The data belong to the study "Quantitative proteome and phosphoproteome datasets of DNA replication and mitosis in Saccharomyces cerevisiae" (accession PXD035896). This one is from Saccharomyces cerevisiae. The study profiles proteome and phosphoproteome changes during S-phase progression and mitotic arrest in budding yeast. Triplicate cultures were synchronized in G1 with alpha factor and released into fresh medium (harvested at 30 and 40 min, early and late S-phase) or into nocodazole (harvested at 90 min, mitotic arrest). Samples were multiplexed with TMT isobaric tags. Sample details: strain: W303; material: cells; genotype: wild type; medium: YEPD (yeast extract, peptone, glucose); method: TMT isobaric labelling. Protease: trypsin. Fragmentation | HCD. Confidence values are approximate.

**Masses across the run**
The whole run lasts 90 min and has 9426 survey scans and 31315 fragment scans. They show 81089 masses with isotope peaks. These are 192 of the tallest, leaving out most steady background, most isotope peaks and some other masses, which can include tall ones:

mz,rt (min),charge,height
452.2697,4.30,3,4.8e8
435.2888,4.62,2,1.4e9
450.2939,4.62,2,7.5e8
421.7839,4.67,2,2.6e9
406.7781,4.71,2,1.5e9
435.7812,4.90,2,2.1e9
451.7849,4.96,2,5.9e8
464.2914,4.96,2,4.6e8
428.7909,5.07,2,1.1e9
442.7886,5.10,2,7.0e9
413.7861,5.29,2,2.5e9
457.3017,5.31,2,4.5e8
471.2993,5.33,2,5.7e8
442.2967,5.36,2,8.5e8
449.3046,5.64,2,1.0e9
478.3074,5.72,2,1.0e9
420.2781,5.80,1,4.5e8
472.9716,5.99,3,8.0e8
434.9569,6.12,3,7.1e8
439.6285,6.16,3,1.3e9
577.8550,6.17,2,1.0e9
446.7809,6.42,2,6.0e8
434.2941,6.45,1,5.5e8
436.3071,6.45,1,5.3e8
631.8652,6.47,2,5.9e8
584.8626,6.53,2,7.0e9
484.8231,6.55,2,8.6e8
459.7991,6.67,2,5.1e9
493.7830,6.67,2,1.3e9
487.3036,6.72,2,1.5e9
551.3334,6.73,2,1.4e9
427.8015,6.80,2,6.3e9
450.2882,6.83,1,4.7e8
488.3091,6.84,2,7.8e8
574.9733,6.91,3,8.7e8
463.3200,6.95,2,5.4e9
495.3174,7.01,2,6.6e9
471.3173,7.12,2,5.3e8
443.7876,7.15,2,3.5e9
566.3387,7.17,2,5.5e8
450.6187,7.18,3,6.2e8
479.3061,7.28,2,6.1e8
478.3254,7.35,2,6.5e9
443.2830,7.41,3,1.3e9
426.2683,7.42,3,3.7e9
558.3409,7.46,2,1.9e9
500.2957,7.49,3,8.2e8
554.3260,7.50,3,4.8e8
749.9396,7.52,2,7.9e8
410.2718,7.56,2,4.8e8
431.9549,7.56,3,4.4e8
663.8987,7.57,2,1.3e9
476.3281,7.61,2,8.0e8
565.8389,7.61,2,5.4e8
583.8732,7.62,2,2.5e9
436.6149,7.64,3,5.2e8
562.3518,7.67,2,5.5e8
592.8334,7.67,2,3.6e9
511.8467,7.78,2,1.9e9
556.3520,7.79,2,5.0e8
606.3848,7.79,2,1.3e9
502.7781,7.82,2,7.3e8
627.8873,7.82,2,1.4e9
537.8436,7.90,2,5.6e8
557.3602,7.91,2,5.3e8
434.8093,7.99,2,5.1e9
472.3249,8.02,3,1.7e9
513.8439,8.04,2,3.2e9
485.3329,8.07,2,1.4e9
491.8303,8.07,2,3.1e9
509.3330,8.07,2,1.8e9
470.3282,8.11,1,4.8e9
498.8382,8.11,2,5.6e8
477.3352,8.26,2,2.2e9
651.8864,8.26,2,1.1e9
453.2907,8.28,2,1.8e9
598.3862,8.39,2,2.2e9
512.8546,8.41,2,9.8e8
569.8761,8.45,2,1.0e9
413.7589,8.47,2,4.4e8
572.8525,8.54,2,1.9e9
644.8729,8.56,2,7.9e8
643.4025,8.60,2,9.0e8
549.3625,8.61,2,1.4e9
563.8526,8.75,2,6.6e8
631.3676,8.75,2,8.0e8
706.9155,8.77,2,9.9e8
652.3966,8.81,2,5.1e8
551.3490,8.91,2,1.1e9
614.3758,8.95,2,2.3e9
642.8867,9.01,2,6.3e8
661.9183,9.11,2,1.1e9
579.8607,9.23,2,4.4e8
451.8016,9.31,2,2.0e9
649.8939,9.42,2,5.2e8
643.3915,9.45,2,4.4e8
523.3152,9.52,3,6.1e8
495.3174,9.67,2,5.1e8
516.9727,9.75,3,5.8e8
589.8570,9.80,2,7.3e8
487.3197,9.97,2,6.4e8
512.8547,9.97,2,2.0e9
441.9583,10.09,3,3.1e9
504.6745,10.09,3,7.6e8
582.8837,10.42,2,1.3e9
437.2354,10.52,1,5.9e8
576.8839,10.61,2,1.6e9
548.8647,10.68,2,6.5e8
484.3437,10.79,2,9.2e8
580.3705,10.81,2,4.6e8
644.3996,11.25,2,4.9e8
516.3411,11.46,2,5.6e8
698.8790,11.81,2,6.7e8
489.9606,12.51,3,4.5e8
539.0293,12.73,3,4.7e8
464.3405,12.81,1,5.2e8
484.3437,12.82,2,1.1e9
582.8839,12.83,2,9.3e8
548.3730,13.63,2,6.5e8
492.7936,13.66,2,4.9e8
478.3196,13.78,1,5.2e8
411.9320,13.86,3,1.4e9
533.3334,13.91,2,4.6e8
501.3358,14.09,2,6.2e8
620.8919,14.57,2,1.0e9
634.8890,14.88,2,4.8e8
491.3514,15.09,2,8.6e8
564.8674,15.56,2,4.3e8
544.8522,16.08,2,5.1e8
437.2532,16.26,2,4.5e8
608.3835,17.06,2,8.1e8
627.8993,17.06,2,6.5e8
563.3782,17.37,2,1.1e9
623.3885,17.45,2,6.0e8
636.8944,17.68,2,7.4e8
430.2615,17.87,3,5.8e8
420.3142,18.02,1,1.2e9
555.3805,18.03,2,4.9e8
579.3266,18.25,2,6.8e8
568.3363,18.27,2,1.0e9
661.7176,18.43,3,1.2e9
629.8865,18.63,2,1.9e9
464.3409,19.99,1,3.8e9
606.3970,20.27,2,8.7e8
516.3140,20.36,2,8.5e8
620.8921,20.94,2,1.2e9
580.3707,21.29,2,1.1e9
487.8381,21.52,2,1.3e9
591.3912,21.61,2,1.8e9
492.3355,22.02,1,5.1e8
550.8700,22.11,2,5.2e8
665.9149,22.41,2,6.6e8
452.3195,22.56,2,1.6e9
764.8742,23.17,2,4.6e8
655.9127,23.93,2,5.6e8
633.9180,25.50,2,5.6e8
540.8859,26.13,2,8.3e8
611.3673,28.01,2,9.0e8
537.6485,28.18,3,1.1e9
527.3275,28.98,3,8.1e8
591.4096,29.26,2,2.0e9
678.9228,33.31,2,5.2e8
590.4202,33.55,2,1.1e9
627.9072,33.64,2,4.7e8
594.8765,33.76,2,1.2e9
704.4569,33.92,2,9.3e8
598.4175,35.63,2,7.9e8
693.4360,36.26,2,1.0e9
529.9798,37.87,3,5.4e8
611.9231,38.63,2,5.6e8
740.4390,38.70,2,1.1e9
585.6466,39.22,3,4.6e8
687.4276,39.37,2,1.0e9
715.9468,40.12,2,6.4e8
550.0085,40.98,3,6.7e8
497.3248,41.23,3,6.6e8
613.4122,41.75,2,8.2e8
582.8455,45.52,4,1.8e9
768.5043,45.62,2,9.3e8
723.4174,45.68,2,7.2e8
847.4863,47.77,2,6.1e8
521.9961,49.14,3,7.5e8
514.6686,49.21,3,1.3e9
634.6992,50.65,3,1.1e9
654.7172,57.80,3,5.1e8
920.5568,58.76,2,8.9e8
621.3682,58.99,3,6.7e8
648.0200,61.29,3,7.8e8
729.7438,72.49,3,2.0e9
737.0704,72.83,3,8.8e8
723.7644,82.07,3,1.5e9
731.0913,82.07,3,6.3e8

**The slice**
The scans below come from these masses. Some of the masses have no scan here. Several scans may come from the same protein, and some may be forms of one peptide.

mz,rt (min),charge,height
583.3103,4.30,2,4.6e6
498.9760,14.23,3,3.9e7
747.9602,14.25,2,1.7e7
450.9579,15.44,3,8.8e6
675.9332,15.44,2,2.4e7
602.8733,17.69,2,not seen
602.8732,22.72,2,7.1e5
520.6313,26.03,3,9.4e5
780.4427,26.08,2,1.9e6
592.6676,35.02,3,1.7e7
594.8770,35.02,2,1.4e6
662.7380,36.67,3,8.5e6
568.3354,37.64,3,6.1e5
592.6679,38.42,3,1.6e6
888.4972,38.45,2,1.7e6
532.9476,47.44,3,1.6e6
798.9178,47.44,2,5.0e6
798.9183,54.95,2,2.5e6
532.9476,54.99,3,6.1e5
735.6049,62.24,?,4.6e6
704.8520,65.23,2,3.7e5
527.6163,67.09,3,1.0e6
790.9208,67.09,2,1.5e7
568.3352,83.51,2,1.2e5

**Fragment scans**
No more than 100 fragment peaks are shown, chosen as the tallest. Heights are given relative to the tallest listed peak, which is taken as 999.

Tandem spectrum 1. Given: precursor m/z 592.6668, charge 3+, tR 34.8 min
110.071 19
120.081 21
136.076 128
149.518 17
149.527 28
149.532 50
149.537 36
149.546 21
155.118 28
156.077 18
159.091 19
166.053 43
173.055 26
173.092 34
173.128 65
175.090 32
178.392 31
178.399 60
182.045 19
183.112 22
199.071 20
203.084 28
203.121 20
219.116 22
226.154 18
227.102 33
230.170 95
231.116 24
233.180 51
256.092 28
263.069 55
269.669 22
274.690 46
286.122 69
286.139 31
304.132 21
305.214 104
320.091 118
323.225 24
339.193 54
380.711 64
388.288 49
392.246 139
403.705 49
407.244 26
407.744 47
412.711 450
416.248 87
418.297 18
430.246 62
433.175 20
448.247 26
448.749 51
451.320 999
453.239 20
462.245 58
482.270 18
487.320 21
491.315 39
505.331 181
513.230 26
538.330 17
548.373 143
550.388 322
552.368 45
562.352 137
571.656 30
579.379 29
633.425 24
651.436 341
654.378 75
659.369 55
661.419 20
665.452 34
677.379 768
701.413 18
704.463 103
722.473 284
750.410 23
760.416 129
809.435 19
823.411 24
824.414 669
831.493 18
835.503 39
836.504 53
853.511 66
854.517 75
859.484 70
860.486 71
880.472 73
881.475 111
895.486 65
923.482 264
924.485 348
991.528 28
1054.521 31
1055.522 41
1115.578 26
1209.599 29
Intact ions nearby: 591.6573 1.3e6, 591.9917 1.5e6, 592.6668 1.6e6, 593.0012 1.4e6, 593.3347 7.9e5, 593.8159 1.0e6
Leading candidate: [TMTpro]-SLGDM[Oxidation]VMATVK[TMTpro]
Confidence: 0.99
From: Large ribosomal subunit protein uL14A (RPL23A, P0CX41)
Labelled peaks: 173.055 [internal-GD], 173.092 [internal-AT], 175.090 [internal-MA-CO], 203.084 [internal-MA], 203.121 [internal-VM-CO], 231.116 [internal-VM], 263.069 [internal-DM[Oxidation]], 286.122 [internal-MAT-H2O], 286.139 [internal-LGD], 304.132 [internal-MAT], 305.214 [tag ion], 320.091 [internal-GDM[Oxidation]], 392.246 [b1], 433.175 [internal-LGDM[Oxidation]], 451.320 [y1], 487.320 [b2-H2O], 505.331 [b2], 550.388 [y2], 562.352 [b3], 633.425 [y3-H2O], 651.436 [y3], 659.369 [b4-H2O], 677.379 [b4], 704.463 [y4-H2O], 722.473 [y4], 760.416 [b5-CH4SO], 824.414 [b5], 835.503 [y5-H2O], 853.511 [y5], 859.484 [b6-CH4SO], 860.486 [b6-CH4SO iso1], 895.486 [a6], 923.482 [b6], 1054.521 [b7]

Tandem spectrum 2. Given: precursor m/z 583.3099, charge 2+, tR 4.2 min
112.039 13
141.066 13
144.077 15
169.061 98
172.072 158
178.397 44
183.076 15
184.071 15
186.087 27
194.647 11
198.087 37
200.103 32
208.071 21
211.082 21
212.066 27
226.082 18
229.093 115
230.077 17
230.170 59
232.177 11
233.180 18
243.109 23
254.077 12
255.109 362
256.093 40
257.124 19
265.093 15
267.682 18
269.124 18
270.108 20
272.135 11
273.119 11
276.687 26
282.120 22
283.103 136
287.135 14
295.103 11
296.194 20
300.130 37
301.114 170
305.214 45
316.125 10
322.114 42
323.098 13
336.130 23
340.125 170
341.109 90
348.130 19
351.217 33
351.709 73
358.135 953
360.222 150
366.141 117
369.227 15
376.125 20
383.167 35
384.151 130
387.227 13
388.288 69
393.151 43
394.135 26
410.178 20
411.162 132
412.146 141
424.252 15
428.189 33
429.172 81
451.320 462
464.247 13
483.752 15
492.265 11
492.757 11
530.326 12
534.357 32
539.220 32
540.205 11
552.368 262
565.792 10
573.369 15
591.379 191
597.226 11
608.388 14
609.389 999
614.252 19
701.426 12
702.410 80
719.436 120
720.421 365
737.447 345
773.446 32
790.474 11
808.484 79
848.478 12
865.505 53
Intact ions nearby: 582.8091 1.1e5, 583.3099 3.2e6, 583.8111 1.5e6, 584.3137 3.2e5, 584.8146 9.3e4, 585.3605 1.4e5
Leading candidate: [Acetyl]-SGNGAQGTK[TMTpro]
Confidence: 0.99
From: Large ribosomal subunit protein uL14A (RPL23A, P0CX41)
Labelled peaks: 144.077 [internal-GN-CO], 169.061 [b2-H2O], 172.072 [internal-GN], 186.087 [internal-QG], 200.103 [internal-AQ], 229.093 [internal-GNG], 243.109 [internal-NGA], 257.124 [internal-GAQ], 269.124 [internal-QGT-H2O], 273.119 [a3], 283.103 [b3-H2O], 287.135 [internal-QGT], 300.130 [internal-GNGA], 301.114 [b3], 305.214 [tag ion], 340.125 [b4-H2O], 341.109 [b4-NH3], 358.135 [b4], 360.222 [y4-H2O 2+], 369.227 [y4 2+], 411.162 [b5-H2O], 412.146 [b5-NH3], 424.252 [y6-H2O 2+], 429.172 [b5], 451.320 [y1], 534.357 [y2-H2O], 539.220 [b6-H2O], 540.205 [b6-NH3], 552.368 [y2], 591.379 [y3-H2O], 597.226 [b7-NH3], 609.389 [y3], 614.252 [b7], 719.436 [y4-H2O], 720.421 [y4-NH3], 737.447 [y4], 790.474 [y5-H2O], 808.484 [y5], 848.478 [y6-NH3], 865.505 [y6]

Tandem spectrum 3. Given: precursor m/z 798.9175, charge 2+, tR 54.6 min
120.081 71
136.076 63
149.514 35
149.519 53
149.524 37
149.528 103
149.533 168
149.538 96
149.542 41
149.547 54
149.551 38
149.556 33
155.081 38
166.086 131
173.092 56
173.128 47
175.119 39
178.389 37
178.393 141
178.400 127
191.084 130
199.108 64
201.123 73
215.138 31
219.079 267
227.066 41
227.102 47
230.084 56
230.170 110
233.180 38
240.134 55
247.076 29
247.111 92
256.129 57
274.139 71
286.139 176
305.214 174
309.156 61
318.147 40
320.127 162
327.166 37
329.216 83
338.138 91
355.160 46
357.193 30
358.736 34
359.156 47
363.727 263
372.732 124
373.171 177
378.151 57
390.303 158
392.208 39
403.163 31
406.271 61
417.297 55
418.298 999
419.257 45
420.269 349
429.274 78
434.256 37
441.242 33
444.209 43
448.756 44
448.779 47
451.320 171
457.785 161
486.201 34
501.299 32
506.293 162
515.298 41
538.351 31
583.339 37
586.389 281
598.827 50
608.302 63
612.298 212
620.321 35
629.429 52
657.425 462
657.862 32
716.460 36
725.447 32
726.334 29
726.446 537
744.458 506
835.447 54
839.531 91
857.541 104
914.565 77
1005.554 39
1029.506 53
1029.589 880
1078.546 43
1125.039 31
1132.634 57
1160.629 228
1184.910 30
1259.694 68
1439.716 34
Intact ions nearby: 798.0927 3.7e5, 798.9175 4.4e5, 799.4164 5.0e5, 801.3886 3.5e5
Leading candidate: [TMTpro]-LPAASLGDMVM[Oxidation]AT
Confidence: 0.99
From: Large ribosomal subunit protein uL14A (RPL23A, P0CX41)
Labelled peaks: 173.092 [y2-H2O], 173.128 [internal-SL-CO], 191.084 [internal-M[Oxidation]A-CO], 201.123 [internal-SL], 219.079 [internal-M[Oxidation]A], 240.134 [internal-PAA], 247.076 [internal-DM], 247.111 [internal-VM[Oxidation]], 274.139 [y3-CH4SO], 286.139 [internal-LGD], 305.214 [tag ion], 318.147 [internal-VM[Oxidation]A], 320.127 [y3-H2O], 327.166 [internal-PAAS], 338.138 [y3], 373.171 [internal-SLGD], 378.151 [internal-MVM[Oxidation]], 390.303 [a1], 403.163 [internal-GDMV], 418.298 [b1], 586.389 [b3], 629.429 [a4], 657.425 [b4], 716.460 [a5], 726.446 [b5-H2O], 744.458 [b5], 839.531 [b6-H2O], 857.541 [b6], 914.565 [b7], 1029.589 [b8], 1132.634 [a9], 1160.629 [b9], 1259.694 [b10]

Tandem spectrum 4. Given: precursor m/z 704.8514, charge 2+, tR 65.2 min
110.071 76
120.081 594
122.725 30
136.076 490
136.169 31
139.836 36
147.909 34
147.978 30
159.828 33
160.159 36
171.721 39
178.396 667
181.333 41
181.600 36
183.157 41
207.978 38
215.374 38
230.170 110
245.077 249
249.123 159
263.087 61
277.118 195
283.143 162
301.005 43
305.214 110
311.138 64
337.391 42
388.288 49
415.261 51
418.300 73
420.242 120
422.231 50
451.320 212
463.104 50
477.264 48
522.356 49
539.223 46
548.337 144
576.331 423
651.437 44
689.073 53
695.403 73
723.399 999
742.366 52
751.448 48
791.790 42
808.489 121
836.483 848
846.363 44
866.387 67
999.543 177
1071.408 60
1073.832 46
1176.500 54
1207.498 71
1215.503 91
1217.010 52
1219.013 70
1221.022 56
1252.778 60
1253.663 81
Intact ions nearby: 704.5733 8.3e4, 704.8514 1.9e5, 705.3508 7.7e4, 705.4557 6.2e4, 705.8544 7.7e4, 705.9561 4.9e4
Leading candidate: [TMTpro]-DGVFLYFED
Confidence: 0.99
From: Large ribosomal subunit protein uL14A (RPL23A, P0CX41)
Labelled peaks: 120.081 [imm. F], 136.076 [imm. Y], 245.077 [y2-H2O], 249.123 [internal-FE-CO], 263.087 [y2], 277.118 [internal-FE], 283.143 [internal-YF-CO], 305.214 [tag ion], 311.138 [internal-YF], 420.242 [b1], 477.264 [b2], 548.337 [a3], 576.331 [b3], 695.403 [a4], 723.399 [b4], 808.489 [a5], 836.483 [b5], 999.543 [b6]

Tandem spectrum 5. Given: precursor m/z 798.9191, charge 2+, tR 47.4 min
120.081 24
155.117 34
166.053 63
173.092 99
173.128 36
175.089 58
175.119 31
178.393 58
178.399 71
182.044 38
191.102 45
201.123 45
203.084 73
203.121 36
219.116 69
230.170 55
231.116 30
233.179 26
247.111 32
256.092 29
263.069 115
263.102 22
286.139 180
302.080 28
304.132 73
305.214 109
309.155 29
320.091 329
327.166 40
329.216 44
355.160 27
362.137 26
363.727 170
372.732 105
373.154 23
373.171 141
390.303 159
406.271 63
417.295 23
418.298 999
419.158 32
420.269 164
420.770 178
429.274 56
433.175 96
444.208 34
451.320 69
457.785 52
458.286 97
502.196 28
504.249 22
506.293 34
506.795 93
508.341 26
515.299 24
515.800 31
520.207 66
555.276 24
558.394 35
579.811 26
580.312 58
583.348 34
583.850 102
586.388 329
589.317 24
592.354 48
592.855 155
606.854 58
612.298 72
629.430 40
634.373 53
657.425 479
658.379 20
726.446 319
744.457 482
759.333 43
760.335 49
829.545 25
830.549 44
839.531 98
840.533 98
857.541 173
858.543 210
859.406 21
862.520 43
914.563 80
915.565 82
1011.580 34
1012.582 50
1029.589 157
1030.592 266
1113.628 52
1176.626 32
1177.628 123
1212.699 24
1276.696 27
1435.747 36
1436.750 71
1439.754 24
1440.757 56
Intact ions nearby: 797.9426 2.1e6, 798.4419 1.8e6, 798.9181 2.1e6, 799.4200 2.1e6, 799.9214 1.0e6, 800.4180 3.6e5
Same precursor as scan 3, but 7 min earlier. A modification may sit on another residue here, which would move the fragments between the two sites. Shared peaks include that scan's b1, b3, b4, b5, b6, b7 and b8.
Leading candidate: [TMTpro]-LPAASLGDM[Oxidation]VMAT
Confidence: 0.98
From: Large ribosomal subunit protein uL14A (RPL23A, P0CX41)
Labelled peaks: 173.092 [y2-H2O], 191.102 [y2], 286.139 [internal-LGD], 304.132 [y3-H2O], 305.214 [tag ion], 320.091 [internal-GDM[Oxidation]], 327.166 [internal-PAAS], 362.137 [internal-DM[Oxidation]V], 373.171 [internal-SLGD], 390.303 [a1], 418.298 [b1], 419.158 [internal-GDM[Oxidation]V], 433.175 [internal-LGDM[Oxidation]], 504.249 [y5-CH4SO], 558.394 [a3], 586.388 [b3], 629.430 [a4], 657.425 [b4], 726.446 [b5-H2O], 744.457 [b5], 829.545 [a6], 839.531 [b6-H2O], 840.533 [b6-H2O iso1], 857.541 [b6], 914.563 [b7], 915.565 [b7 iso1], 1011.580 [b8-H2O], 1029.589 [b8], 1176.626 [b9]

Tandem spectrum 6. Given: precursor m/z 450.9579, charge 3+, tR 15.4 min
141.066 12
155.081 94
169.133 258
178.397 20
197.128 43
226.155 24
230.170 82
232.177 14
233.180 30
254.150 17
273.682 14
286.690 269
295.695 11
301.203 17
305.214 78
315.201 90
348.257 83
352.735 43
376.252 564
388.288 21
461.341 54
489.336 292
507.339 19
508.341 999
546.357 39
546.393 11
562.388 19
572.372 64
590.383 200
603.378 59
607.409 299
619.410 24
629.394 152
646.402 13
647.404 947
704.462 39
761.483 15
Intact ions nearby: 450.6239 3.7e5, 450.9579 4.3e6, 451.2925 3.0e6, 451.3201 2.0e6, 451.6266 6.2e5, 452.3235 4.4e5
Leading candidate: [TMTpro]-AITGPVGK[TMTpro]
Confidence: 0.99
From: Large ribosomal subunit protein uL14A (RPL23A, P0CX41)
Labelled peaks: 155.081 [internal-GP], 169.133 [internal-PV-CO], 197.128 [internal-PV], 254.150 [internal-GPV], 295.695 [y3-NH3 2+], 305.214 [tag ion], 348.257 [a1], 352.735 [y4 2+], 376.252 [b1], 461.341 [a2], 489.336 [b2], 508.341 [y2], 562.388 [a3], 572.372 [b3-H2O], 590.383 [b3], 607.409 [y3], 619.410 [a4], 629.394 [b4-H2O], 647.404 [b4], 704.462 [y4], 761.483 [y5]

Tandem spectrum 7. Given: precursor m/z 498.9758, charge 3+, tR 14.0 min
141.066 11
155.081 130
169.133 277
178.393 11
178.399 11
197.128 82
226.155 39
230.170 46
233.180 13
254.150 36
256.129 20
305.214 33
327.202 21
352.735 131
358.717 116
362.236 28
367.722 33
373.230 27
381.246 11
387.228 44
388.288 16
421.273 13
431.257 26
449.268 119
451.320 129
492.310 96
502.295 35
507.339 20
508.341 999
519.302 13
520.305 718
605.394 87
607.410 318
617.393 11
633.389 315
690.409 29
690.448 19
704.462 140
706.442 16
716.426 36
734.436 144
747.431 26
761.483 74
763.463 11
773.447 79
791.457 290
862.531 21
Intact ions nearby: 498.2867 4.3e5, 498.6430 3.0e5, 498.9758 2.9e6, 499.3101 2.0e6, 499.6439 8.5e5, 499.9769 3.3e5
Against scan 6, the neutral mass is about 144.05 Da heavier. The peaks in common include scan 6's y2, y3, y4, y4 2+ and y5. Shifted by that mass: that scan's b1 to 520.305 (b3 here), b2 to 633.389 (b4 here), b3 to 734.436 (b5 here), b4 to 791.457 (b6 here).
Leading candidate: [TMTpro]-GSAITGPVGK[TMTpro]
Confidence: 0.99
From: Large ribosomal subunit protein uL14A (RPL23A, P0CX41)
Labelled peaks: 155.081 [internal-GP], 169.133 [internal-PV-CO], 197.128 [internal-PV], 254.150 [internal-GPV], 256.129 [internal-TGP], 305.214 [tag ion], 352.735 [y4 2+], 362.236 [b1], 381.246 [y5 2+], 421.273 [a2], 431.257 [b2-H2O], 449.268 [b2], 451.320 [y1], 492.310 [a3], 502.295 [b3-H2O], 508.341 [y2], 520.305 [b3], 605.394 [a4], 607.410 [y3], 633.389 [b4], 704.462 [y4], 706.442 [a5], 716.426 [b5-H2O], 734.436 [b5], 761.483 [y5], 763.463 [a6], 773.447 [b6-H2O], 791.457 [b6], 862.531 [y6]

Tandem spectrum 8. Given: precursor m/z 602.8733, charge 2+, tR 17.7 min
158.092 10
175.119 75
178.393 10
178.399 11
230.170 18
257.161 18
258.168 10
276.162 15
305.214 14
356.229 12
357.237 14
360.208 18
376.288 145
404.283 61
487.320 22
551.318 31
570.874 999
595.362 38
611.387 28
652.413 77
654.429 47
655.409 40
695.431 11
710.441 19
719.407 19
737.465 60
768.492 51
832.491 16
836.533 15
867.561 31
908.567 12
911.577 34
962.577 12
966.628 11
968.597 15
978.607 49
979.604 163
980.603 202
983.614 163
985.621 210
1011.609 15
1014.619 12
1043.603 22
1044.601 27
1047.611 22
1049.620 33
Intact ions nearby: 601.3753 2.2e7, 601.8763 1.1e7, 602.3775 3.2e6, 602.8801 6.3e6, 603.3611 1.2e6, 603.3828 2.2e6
Leading candidate: [TMTpro]-VM[Oxidation]PAIVVR
Confidence: 0.90
From: Large ribosomal subunit protein uL14A (RPL23A, P0CX41)
Labelled peaks: 158.092 [y1-NH3], 175.119 [y1], 257.161 [y2-NH3], 305.214 [tag ion], 356.229 [y3-NH3], 376.288 [a1], 404.283 [b1], 487.320 [b2-CH4SO], 551.318 [b2], 570.874 [p-CH4SO 2+], 654.429 [y6], 655.409 [b4-CH4SO], 719.407 [b4], 737.465 [y7-CH4SO], 768.492 [b5-CH4SO], 832.491 [b5], 867.561 [b6-CH4SO], 966.628 [b7-CH4SO]

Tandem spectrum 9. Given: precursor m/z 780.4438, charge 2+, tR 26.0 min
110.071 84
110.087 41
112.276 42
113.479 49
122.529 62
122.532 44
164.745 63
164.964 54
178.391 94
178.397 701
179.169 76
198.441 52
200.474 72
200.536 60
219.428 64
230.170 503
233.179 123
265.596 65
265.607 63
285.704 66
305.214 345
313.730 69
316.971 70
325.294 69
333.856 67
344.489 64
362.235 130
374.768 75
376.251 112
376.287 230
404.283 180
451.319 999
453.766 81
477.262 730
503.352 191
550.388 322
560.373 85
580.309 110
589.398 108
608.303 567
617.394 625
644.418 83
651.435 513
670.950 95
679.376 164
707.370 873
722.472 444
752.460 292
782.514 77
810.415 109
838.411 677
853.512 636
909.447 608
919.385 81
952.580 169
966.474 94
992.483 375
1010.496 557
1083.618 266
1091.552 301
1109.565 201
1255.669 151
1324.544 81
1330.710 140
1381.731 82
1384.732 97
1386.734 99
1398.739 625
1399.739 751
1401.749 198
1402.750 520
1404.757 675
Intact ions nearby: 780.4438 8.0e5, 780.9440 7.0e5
Relative to scan 1, the neutral mass is about 216.11 Da lighter. Shared peaks include scan 1's y1, y2, y3, y4 and y5. Shifted by that mass: that scan's b5 to 608.303 (b3 here), b6 to 707.370 (b4 here), b7 to 838.411 (b5 here).
Leading candidate: [TMTpro]-GDMVMATVK[TMTpro]
Confidence: 0.99
From: Large ribosomal subunit protein uL14A (RPL23A, P0CX41)
Labelled peaks: 305.214 [tag ion], 362.235 [b1], 451.319 [y1], 477.262 [b2], 550.388 [y2], 580.309 [a3], 608.303 [b3], 651.435 [y3], 679.376 [a4], 707.370 [b4], 722.472 [y4], 810.415 [a5], 838.411 [b5], 853.512 [y5], 909.447 [b6], 952.580 [y6], 992.483 [b7-H2O], 1010.496 [b7], 1083.618 [y7], 1091.552 [b8-H2O], 1109.565 [b8]

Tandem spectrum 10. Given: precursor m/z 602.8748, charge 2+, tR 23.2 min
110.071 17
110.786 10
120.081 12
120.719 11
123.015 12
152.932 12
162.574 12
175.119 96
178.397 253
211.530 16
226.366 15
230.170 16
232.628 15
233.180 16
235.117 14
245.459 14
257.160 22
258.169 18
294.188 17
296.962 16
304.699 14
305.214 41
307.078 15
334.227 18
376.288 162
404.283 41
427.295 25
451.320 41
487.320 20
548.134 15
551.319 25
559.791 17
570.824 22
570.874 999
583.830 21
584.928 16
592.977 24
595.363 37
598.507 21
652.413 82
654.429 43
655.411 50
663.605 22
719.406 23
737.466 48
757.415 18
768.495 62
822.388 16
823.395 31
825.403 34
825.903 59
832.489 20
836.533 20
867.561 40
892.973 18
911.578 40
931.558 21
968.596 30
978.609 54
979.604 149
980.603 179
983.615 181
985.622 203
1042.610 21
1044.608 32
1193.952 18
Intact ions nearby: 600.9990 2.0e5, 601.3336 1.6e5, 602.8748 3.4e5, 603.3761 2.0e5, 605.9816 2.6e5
Same precursor as scan 8, but 5 min later. Recurring here: that scan's b1, b2, b4, b5, y1 and y6.
Leading candidate: [TMTpro]-VM[Oxidation]PAIVVR
Confidence: 0.90
From: Large ribosomal subunit protein uL14A (RPL23A, P0CX41)
Labelled peaks: 175.119 [y1], 257.160 [y2-NH3], 305.214 [tag ion], 376.288 [a1], 404.283 [b1], 487.320 [b2-CH4SO], 551.319 [b2], 570.874 [p-CH4SO 2+], 654.429 [y6], 655.411 [b4-CH4SO], 719.406 [b4], 737.466 [y7-CH4SO], 768.495 [b5-CH4SO], 832.489 [b5], 867.561 [b6-CH4SO], 931.558 [b6]

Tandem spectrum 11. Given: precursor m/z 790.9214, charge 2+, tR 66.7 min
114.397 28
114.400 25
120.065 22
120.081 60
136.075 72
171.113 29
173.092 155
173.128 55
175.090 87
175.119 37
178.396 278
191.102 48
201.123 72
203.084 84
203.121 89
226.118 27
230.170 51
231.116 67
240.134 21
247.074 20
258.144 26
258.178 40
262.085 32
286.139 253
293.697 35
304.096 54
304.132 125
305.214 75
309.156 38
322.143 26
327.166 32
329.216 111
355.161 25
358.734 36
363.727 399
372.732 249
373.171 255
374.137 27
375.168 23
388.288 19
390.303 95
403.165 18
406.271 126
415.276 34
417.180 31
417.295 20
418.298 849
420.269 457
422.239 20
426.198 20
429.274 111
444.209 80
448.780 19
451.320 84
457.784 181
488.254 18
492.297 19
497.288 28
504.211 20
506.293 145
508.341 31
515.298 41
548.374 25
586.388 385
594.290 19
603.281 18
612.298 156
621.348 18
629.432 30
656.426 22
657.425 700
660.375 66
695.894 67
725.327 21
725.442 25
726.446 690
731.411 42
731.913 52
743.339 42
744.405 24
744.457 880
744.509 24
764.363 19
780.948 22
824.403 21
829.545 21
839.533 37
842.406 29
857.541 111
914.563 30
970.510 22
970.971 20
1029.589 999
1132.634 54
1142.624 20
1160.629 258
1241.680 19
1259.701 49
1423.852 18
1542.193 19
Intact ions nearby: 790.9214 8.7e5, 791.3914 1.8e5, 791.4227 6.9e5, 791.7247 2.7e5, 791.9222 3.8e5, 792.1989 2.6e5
Relative to scan 3, the neutral mass is about 15.99 Da lighter. Recurring here: that scan's b3, b4, b5, b6, b7, b8, b9 and b10. Moved by the same mass: that scan's y3 to 322.143.
Leading candidate: [TMTpro]-LPAASLGDMVMAT
Confidence: 0.99
From: Large ribosomal subunit protein uL14A (RPL23A, P0CX41)
Labelled peaks: 120.065 [y1], 171.113 [internal-LG], 173.092 [y2-H2O], 173.128 [internal-SL-CO], 175.090 [internal-MA-CO], 191.102 [y2], 201.123 [internal-SL], 203.084 [internal-MA], 203.121 [internal-MV-CO], 231.116 [internal-MV], 240.134 [internal-PAA], 247.074 [internal-DM], 258.144 [internal-SLG], 286.139 [internal-LGD], 304.096 [internal-GDM], 304.132 [y3-H2O], 305.214 [tag ion], 322.143 [y3], 327.166 [internal-PAAS], 373.171 [internal-SLGD], 390.303 [a1], 403.165 [internal-GDMV], 417.180 [internal-LGDM], 418.298 [b1], 586.388 [b3], 629.432 [a4], 657.425 [b4], 726.446 [b5-H2O], 744.457 [b5], 829.545 [a6], 839.533 [b6-H2O], 857.541 [b6], 914.563 [b7], 1029.589 [b8], 1132.634 [a9], 1142.624 [b9-H2O], 1160.629 [b9], 1241.680 [b10-H2O], 1259.701 [b10]

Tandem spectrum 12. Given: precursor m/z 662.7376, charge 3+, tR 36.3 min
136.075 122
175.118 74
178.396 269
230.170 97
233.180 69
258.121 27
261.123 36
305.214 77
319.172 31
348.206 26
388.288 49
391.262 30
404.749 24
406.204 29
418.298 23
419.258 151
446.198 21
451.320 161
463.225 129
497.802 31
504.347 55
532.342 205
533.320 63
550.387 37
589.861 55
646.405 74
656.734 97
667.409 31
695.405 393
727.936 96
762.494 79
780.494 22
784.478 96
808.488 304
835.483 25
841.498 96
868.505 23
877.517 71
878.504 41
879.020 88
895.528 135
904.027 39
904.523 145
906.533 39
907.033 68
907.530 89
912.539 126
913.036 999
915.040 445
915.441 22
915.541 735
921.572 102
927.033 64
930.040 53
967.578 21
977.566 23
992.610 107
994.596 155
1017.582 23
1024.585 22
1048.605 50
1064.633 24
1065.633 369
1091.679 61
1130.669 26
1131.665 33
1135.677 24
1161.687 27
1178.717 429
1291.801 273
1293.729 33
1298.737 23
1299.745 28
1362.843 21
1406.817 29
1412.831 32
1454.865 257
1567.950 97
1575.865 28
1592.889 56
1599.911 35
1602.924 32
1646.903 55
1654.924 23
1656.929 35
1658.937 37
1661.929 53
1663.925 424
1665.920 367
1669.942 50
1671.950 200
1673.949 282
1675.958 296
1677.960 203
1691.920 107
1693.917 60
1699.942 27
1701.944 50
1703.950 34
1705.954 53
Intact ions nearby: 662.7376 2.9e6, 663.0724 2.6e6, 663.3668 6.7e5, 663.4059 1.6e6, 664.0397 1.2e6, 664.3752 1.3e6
Leading candidate: [TMTpro]-NLYIIAVK[TMTpro]GSGSR
Confidence: 0.99
From: Large ribosomal subunit protein uL14A (RPL23A, P0CX41)
Labelled peaks: 136.075 [imm. Y], 175.118 [y1], 305.214 [tag ion], 319.172 [y3], 391.262 [a1], 406.204 [y4], 419.258 [b1], 446.198 [y5-NH3], 463.225 [y5], 497.802 [y7 2+], 504.347 [a2], 532.342 [b2], 533.320 [y8 2+], 589.861 [y9 2+], 646.405 [y10 2+], 656.734 [p-H2O 3+], 667.409 [a3], 695.405 [b3], 727.936 [y11 2+], 762.494 [b8 2+], 780.494 [a4], 784.478 [y12 2+], 808.488 [b4], 877.517 [y6-H2O], 878.504 [y6-NH3], 895.528 [y6], 921.572 [b5], 977.566 [y7-NH3], 992.610 [b6], 994.596 [y7], 1048.605 [y8-NH3], 1065.633 [y8], 1091.679 [b7], 1161.687 [y9-NH3], 1178.717 [y9], 1291.801 [y10], 1454.865 [y11], 1567.950 [y12]

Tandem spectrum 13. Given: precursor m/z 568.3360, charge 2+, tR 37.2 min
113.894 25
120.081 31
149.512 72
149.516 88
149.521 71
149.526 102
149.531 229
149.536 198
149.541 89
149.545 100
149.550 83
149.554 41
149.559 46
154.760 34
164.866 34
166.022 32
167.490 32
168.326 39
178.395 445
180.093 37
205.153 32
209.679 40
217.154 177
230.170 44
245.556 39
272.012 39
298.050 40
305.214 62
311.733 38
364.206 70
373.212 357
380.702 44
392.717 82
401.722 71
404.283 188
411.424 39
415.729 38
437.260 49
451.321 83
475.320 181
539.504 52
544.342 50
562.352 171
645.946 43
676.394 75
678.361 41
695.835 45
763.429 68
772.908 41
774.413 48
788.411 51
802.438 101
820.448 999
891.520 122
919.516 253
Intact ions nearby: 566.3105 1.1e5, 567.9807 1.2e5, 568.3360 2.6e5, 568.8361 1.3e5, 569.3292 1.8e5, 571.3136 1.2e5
Leading candidate: [TMTpro]-VASNSGVVV
Confidence: 0.95
From: Large ribosomal subunit protein uL14A (RPL23A, P0CX41)
Labelled peaks: 217.154 [y2], 305.214 [tag ion], 404.283 [b1], 475.320 [b2], 544.342 [b3-H2O], 562.352 [b3], 676.394 [b4], 763.429 [b5], 802.438 [b6-H2O], 820.448 [b6], 891.520 [a7], 919.516 [b7]

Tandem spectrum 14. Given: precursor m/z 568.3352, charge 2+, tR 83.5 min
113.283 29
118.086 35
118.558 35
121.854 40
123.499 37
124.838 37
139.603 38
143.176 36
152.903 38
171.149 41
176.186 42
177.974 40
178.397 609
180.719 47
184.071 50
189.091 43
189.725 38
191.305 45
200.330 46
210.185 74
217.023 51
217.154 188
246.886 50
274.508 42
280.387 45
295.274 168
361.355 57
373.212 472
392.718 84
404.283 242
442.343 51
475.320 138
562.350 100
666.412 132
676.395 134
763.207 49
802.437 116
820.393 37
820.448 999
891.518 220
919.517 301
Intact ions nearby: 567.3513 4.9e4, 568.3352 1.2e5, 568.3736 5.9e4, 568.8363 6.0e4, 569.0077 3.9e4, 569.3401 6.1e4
The same precursor as scan 13, but 46 min later. Shared peaks include scan 13's b1, b2, b3, b4, b6, b7 and y2.
Leading candidate: [TMTpro]-VASNSGVVV
Confidence: 0.95
From: Large ribosomal subunit protein uL14A (RPL23A, P0CX41)
Labelled peaks: 118.086 [y1], 217.154 [y2], 404.283 [b1], 475.320 [b2], 562.350 [b3], 676.395 [b4], 802.437 [b6-H2O], 820.448 [b6], 891.518 [a7], 919.517 [b7]

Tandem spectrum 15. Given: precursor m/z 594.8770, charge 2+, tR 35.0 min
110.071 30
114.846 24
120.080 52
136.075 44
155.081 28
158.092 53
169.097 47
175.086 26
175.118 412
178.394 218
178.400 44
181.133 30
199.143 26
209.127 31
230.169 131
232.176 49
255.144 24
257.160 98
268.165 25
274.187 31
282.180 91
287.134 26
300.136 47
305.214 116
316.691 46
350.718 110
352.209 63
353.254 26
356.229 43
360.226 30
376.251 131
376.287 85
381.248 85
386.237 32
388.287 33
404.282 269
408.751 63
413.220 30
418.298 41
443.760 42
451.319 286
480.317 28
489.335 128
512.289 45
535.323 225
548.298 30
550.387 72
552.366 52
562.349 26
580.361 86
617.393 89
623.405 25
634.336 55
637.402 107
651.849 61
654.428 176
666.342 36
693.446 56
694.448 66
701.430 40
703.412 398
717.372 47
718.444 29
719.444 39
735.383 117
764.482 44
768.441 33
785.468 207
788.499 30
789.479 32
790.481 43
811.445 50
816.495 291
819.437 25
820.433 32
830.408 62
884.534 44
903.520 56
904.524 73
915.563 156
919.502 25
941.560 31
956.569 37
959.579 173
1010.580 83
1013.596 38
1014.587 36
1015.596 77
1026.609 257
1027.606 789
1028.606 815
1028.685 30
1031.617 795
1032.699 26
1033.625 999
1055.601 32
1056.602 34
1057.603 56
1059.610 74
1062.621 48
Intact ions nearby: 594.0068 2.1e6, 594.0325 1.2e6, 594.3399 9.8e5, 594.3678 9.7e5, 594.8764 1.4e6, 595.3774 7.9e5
Relative to scan 8, this peptide measures about 15.99 Da lighter. Recurring here: scan 8's b1, y1 and y6. Shifted by that mass: scan 8's b2 to 535.323, b4 to 703.412, b5 to 816.495.
Leading candidate: [TMTpro]-VMPAIVVR
Confidence: 0.99
From: Large ribosomal subunit protein uL14A (RPL23A, P0CX41)
Labelled peaks: 158.092 [y1-NH3], 175.118 [y1], 257.160 [y2-NH3], 274.187 [y2], 282.180 [internal-PAI], 300.136 [internal-MPA], 305.214 [tag ion], 356.229 [y3-NH3], 376.287 [a1], 381.248 [internal-PAIV], 404.282 [b1], 413.220 [internal-MPAI], 480.317 [internal-PAIVV], 535.323 [b2], 637.402 [y6-NH3], 654.428 [y6], 703.412 [b4], 768.441 [y7-NH3], 785.468 [y7], 788.499 [a5], 816.495 [b5], 915.563 [b6]

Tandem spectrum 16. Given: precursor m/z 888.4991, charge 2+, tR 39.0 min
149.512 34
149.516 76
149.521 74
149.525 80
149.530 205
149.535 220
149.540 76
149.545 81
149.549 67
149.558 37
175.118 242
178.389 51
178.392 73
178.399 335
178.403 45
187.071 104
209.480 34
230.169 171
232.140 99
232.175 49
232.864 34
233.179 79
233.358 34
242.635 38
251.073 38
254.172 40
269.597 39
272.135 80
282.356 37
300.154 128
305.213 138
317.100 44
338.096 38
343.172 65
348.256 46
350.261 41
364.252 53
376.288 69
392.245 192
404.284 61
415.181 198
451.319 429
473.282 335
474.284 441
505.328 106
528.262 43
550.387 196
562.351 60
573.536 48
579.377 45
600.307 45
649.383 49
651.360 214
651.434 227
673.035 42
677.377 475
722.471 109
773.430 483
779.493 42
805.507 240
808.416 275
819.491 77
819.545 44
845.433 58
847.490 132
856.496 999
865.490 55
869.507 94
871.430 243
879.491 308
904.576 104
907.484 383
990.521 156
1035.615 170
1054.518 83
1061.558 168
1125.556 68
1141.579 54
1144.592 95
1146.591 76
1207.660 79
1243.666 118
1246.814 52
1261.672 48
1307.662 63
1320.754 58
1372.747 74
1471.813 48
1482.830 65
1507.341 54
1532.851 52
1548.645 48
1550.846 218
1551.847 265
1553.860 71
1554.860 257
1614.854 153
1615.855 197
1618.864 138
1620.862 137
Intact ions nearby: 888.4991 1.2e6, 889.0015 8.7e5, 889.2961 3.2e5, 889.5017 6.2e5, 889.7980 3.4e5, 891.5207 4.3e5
Same neutral mass as scan 1, in a different charge state, but 4 min later. A modification may sit on another residue here, which would move the fragments between the two sites. The peaks in common include scan 1's b2, b3, b4, b7, y1, y2, y3 and y4.
Leading candidate: [TMTpro]-SLGDMVM[Oxidation]ATVK[TMTpro]
Confidence: 0.99
From: Large ribosomal subunit protein uL14A (RPL23A, P0CX41)
Labelled peaks: 305.213 [tag ion], 364.252 [a1], 392.245 [b1], 451.319 [y1], 505.328 [b2], 550.387 [y2], 562.351 [b3], 649.383 [a4], 651.434 [y3], 677.377 [b4], 722.471 [y4], 805.507 [y5-CH4SO], 808.416 [b5], 856.496 [p-CH4SO 2+], 869.507 [y5], 879.491 [p-H2O 2+], 904.576 [y6-CH4SO], 907.484 [b6], 990.521 [b7-CH4SO], 1035.615 [y7-CH4SO], 1054.518 [b7], 1061.558 [b8-CH4SO], 1125.556 [b8], 1207.660 [y9-CH4SO], 1261.672 [b10-CH4SO], 1307.662 [b10-H2O], 1320.754 [y10-CH4SO]

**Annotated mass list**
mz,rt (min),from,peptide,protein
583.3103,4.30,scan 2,[Acetyl]-SGNGAQGTK[TMTpro],RPL23A
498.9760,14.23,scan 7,[TMTpro]-GSAITGPVGK[TMTpro],RPL23A
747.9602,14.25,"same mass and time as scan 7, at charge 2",[TMTpro]-GSAITGPVGK[TMTpro],RPL23A
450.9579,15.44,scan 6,[TMTpro]-AITGPVGK[TMTpro],RPL23A
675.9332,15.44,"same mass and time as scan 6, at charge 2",[TMTpro]-AITGPVGK[TMTpro],RPL23A
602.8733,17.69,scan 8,[TMTpro]-VM[Oxidation]PAIVVR,RPL23A
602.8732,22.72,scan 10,[TMTpro]-VM[Oxidation]PAIVVR,RPL23A
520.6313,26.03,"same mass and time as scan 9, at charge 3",[TMTpro]-GDMVMATVK[TMTpro],RPL23A
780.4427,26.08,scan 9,[TMTpro]-GDMVMATVK[TMTpro],RPL23A
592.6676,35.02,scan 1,[TMTpro]-SLGDM[Oxidation]VMATVK[TMTpro],RPL23A
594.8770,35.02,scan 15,[TMTpro]-VMPAIVVR,RPL23A
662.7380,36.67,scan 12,[TMTpro]-NLYIIAVK[TMTpro]GSGSR,RPL23A
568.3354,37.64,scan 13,[TMTpro]-VASNSGVVV,RPL23A
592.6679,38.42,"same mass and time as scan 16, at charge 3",[TMTpro]-SLGDMVM[Oxidation]ATVK[TMTpro],RPL23A
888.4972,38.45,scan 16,[TMTpro]-SLGDMVM[Oxidation]ATVK[TMTpro],RPL23A
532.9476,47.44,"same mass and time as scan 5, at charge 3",[TMTpro]-LPAASLGDM[Oxidation]VMAT,RPL23A
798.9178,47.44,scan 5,[TMTpro]-LPAASLGDM[Oxidation]VMAT,RPL23A
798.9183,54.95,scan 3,[TMTpro]-LPAASLGDMVM[Oxidation]AT,RPL23A
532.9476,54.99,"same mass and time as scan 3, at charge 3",[TMTpro]-LPAASLGDMVM[Oxidation]AT,RPL23A
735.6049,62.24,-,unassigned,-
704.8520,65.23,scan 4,[TMTpro]-DGVFLYFED,RPL23A
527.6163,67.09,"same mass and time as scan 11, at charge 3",[TMTpro]-LPAASLGDMVMAT,RPL23A
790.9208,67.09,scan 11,[TMTpro]-LPAASLGDMVMAT,RPL23A
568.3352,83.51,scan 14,[TMTpro]-VASNSGVVV,RPL23A

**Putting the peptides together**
- Scans 1, 2, 3, 4, 5, 6, 7, 8, 9, 10, 11, 12, 13, 14, 15 and 16: 10 peptides of Large ribosomal subunit protein uL14A (RPL23A, P0CX41). These scans cover residues 2-10, 33-45, 49-63, 73-80, 89-97, 111-120 and 129-137 of its 137 residues.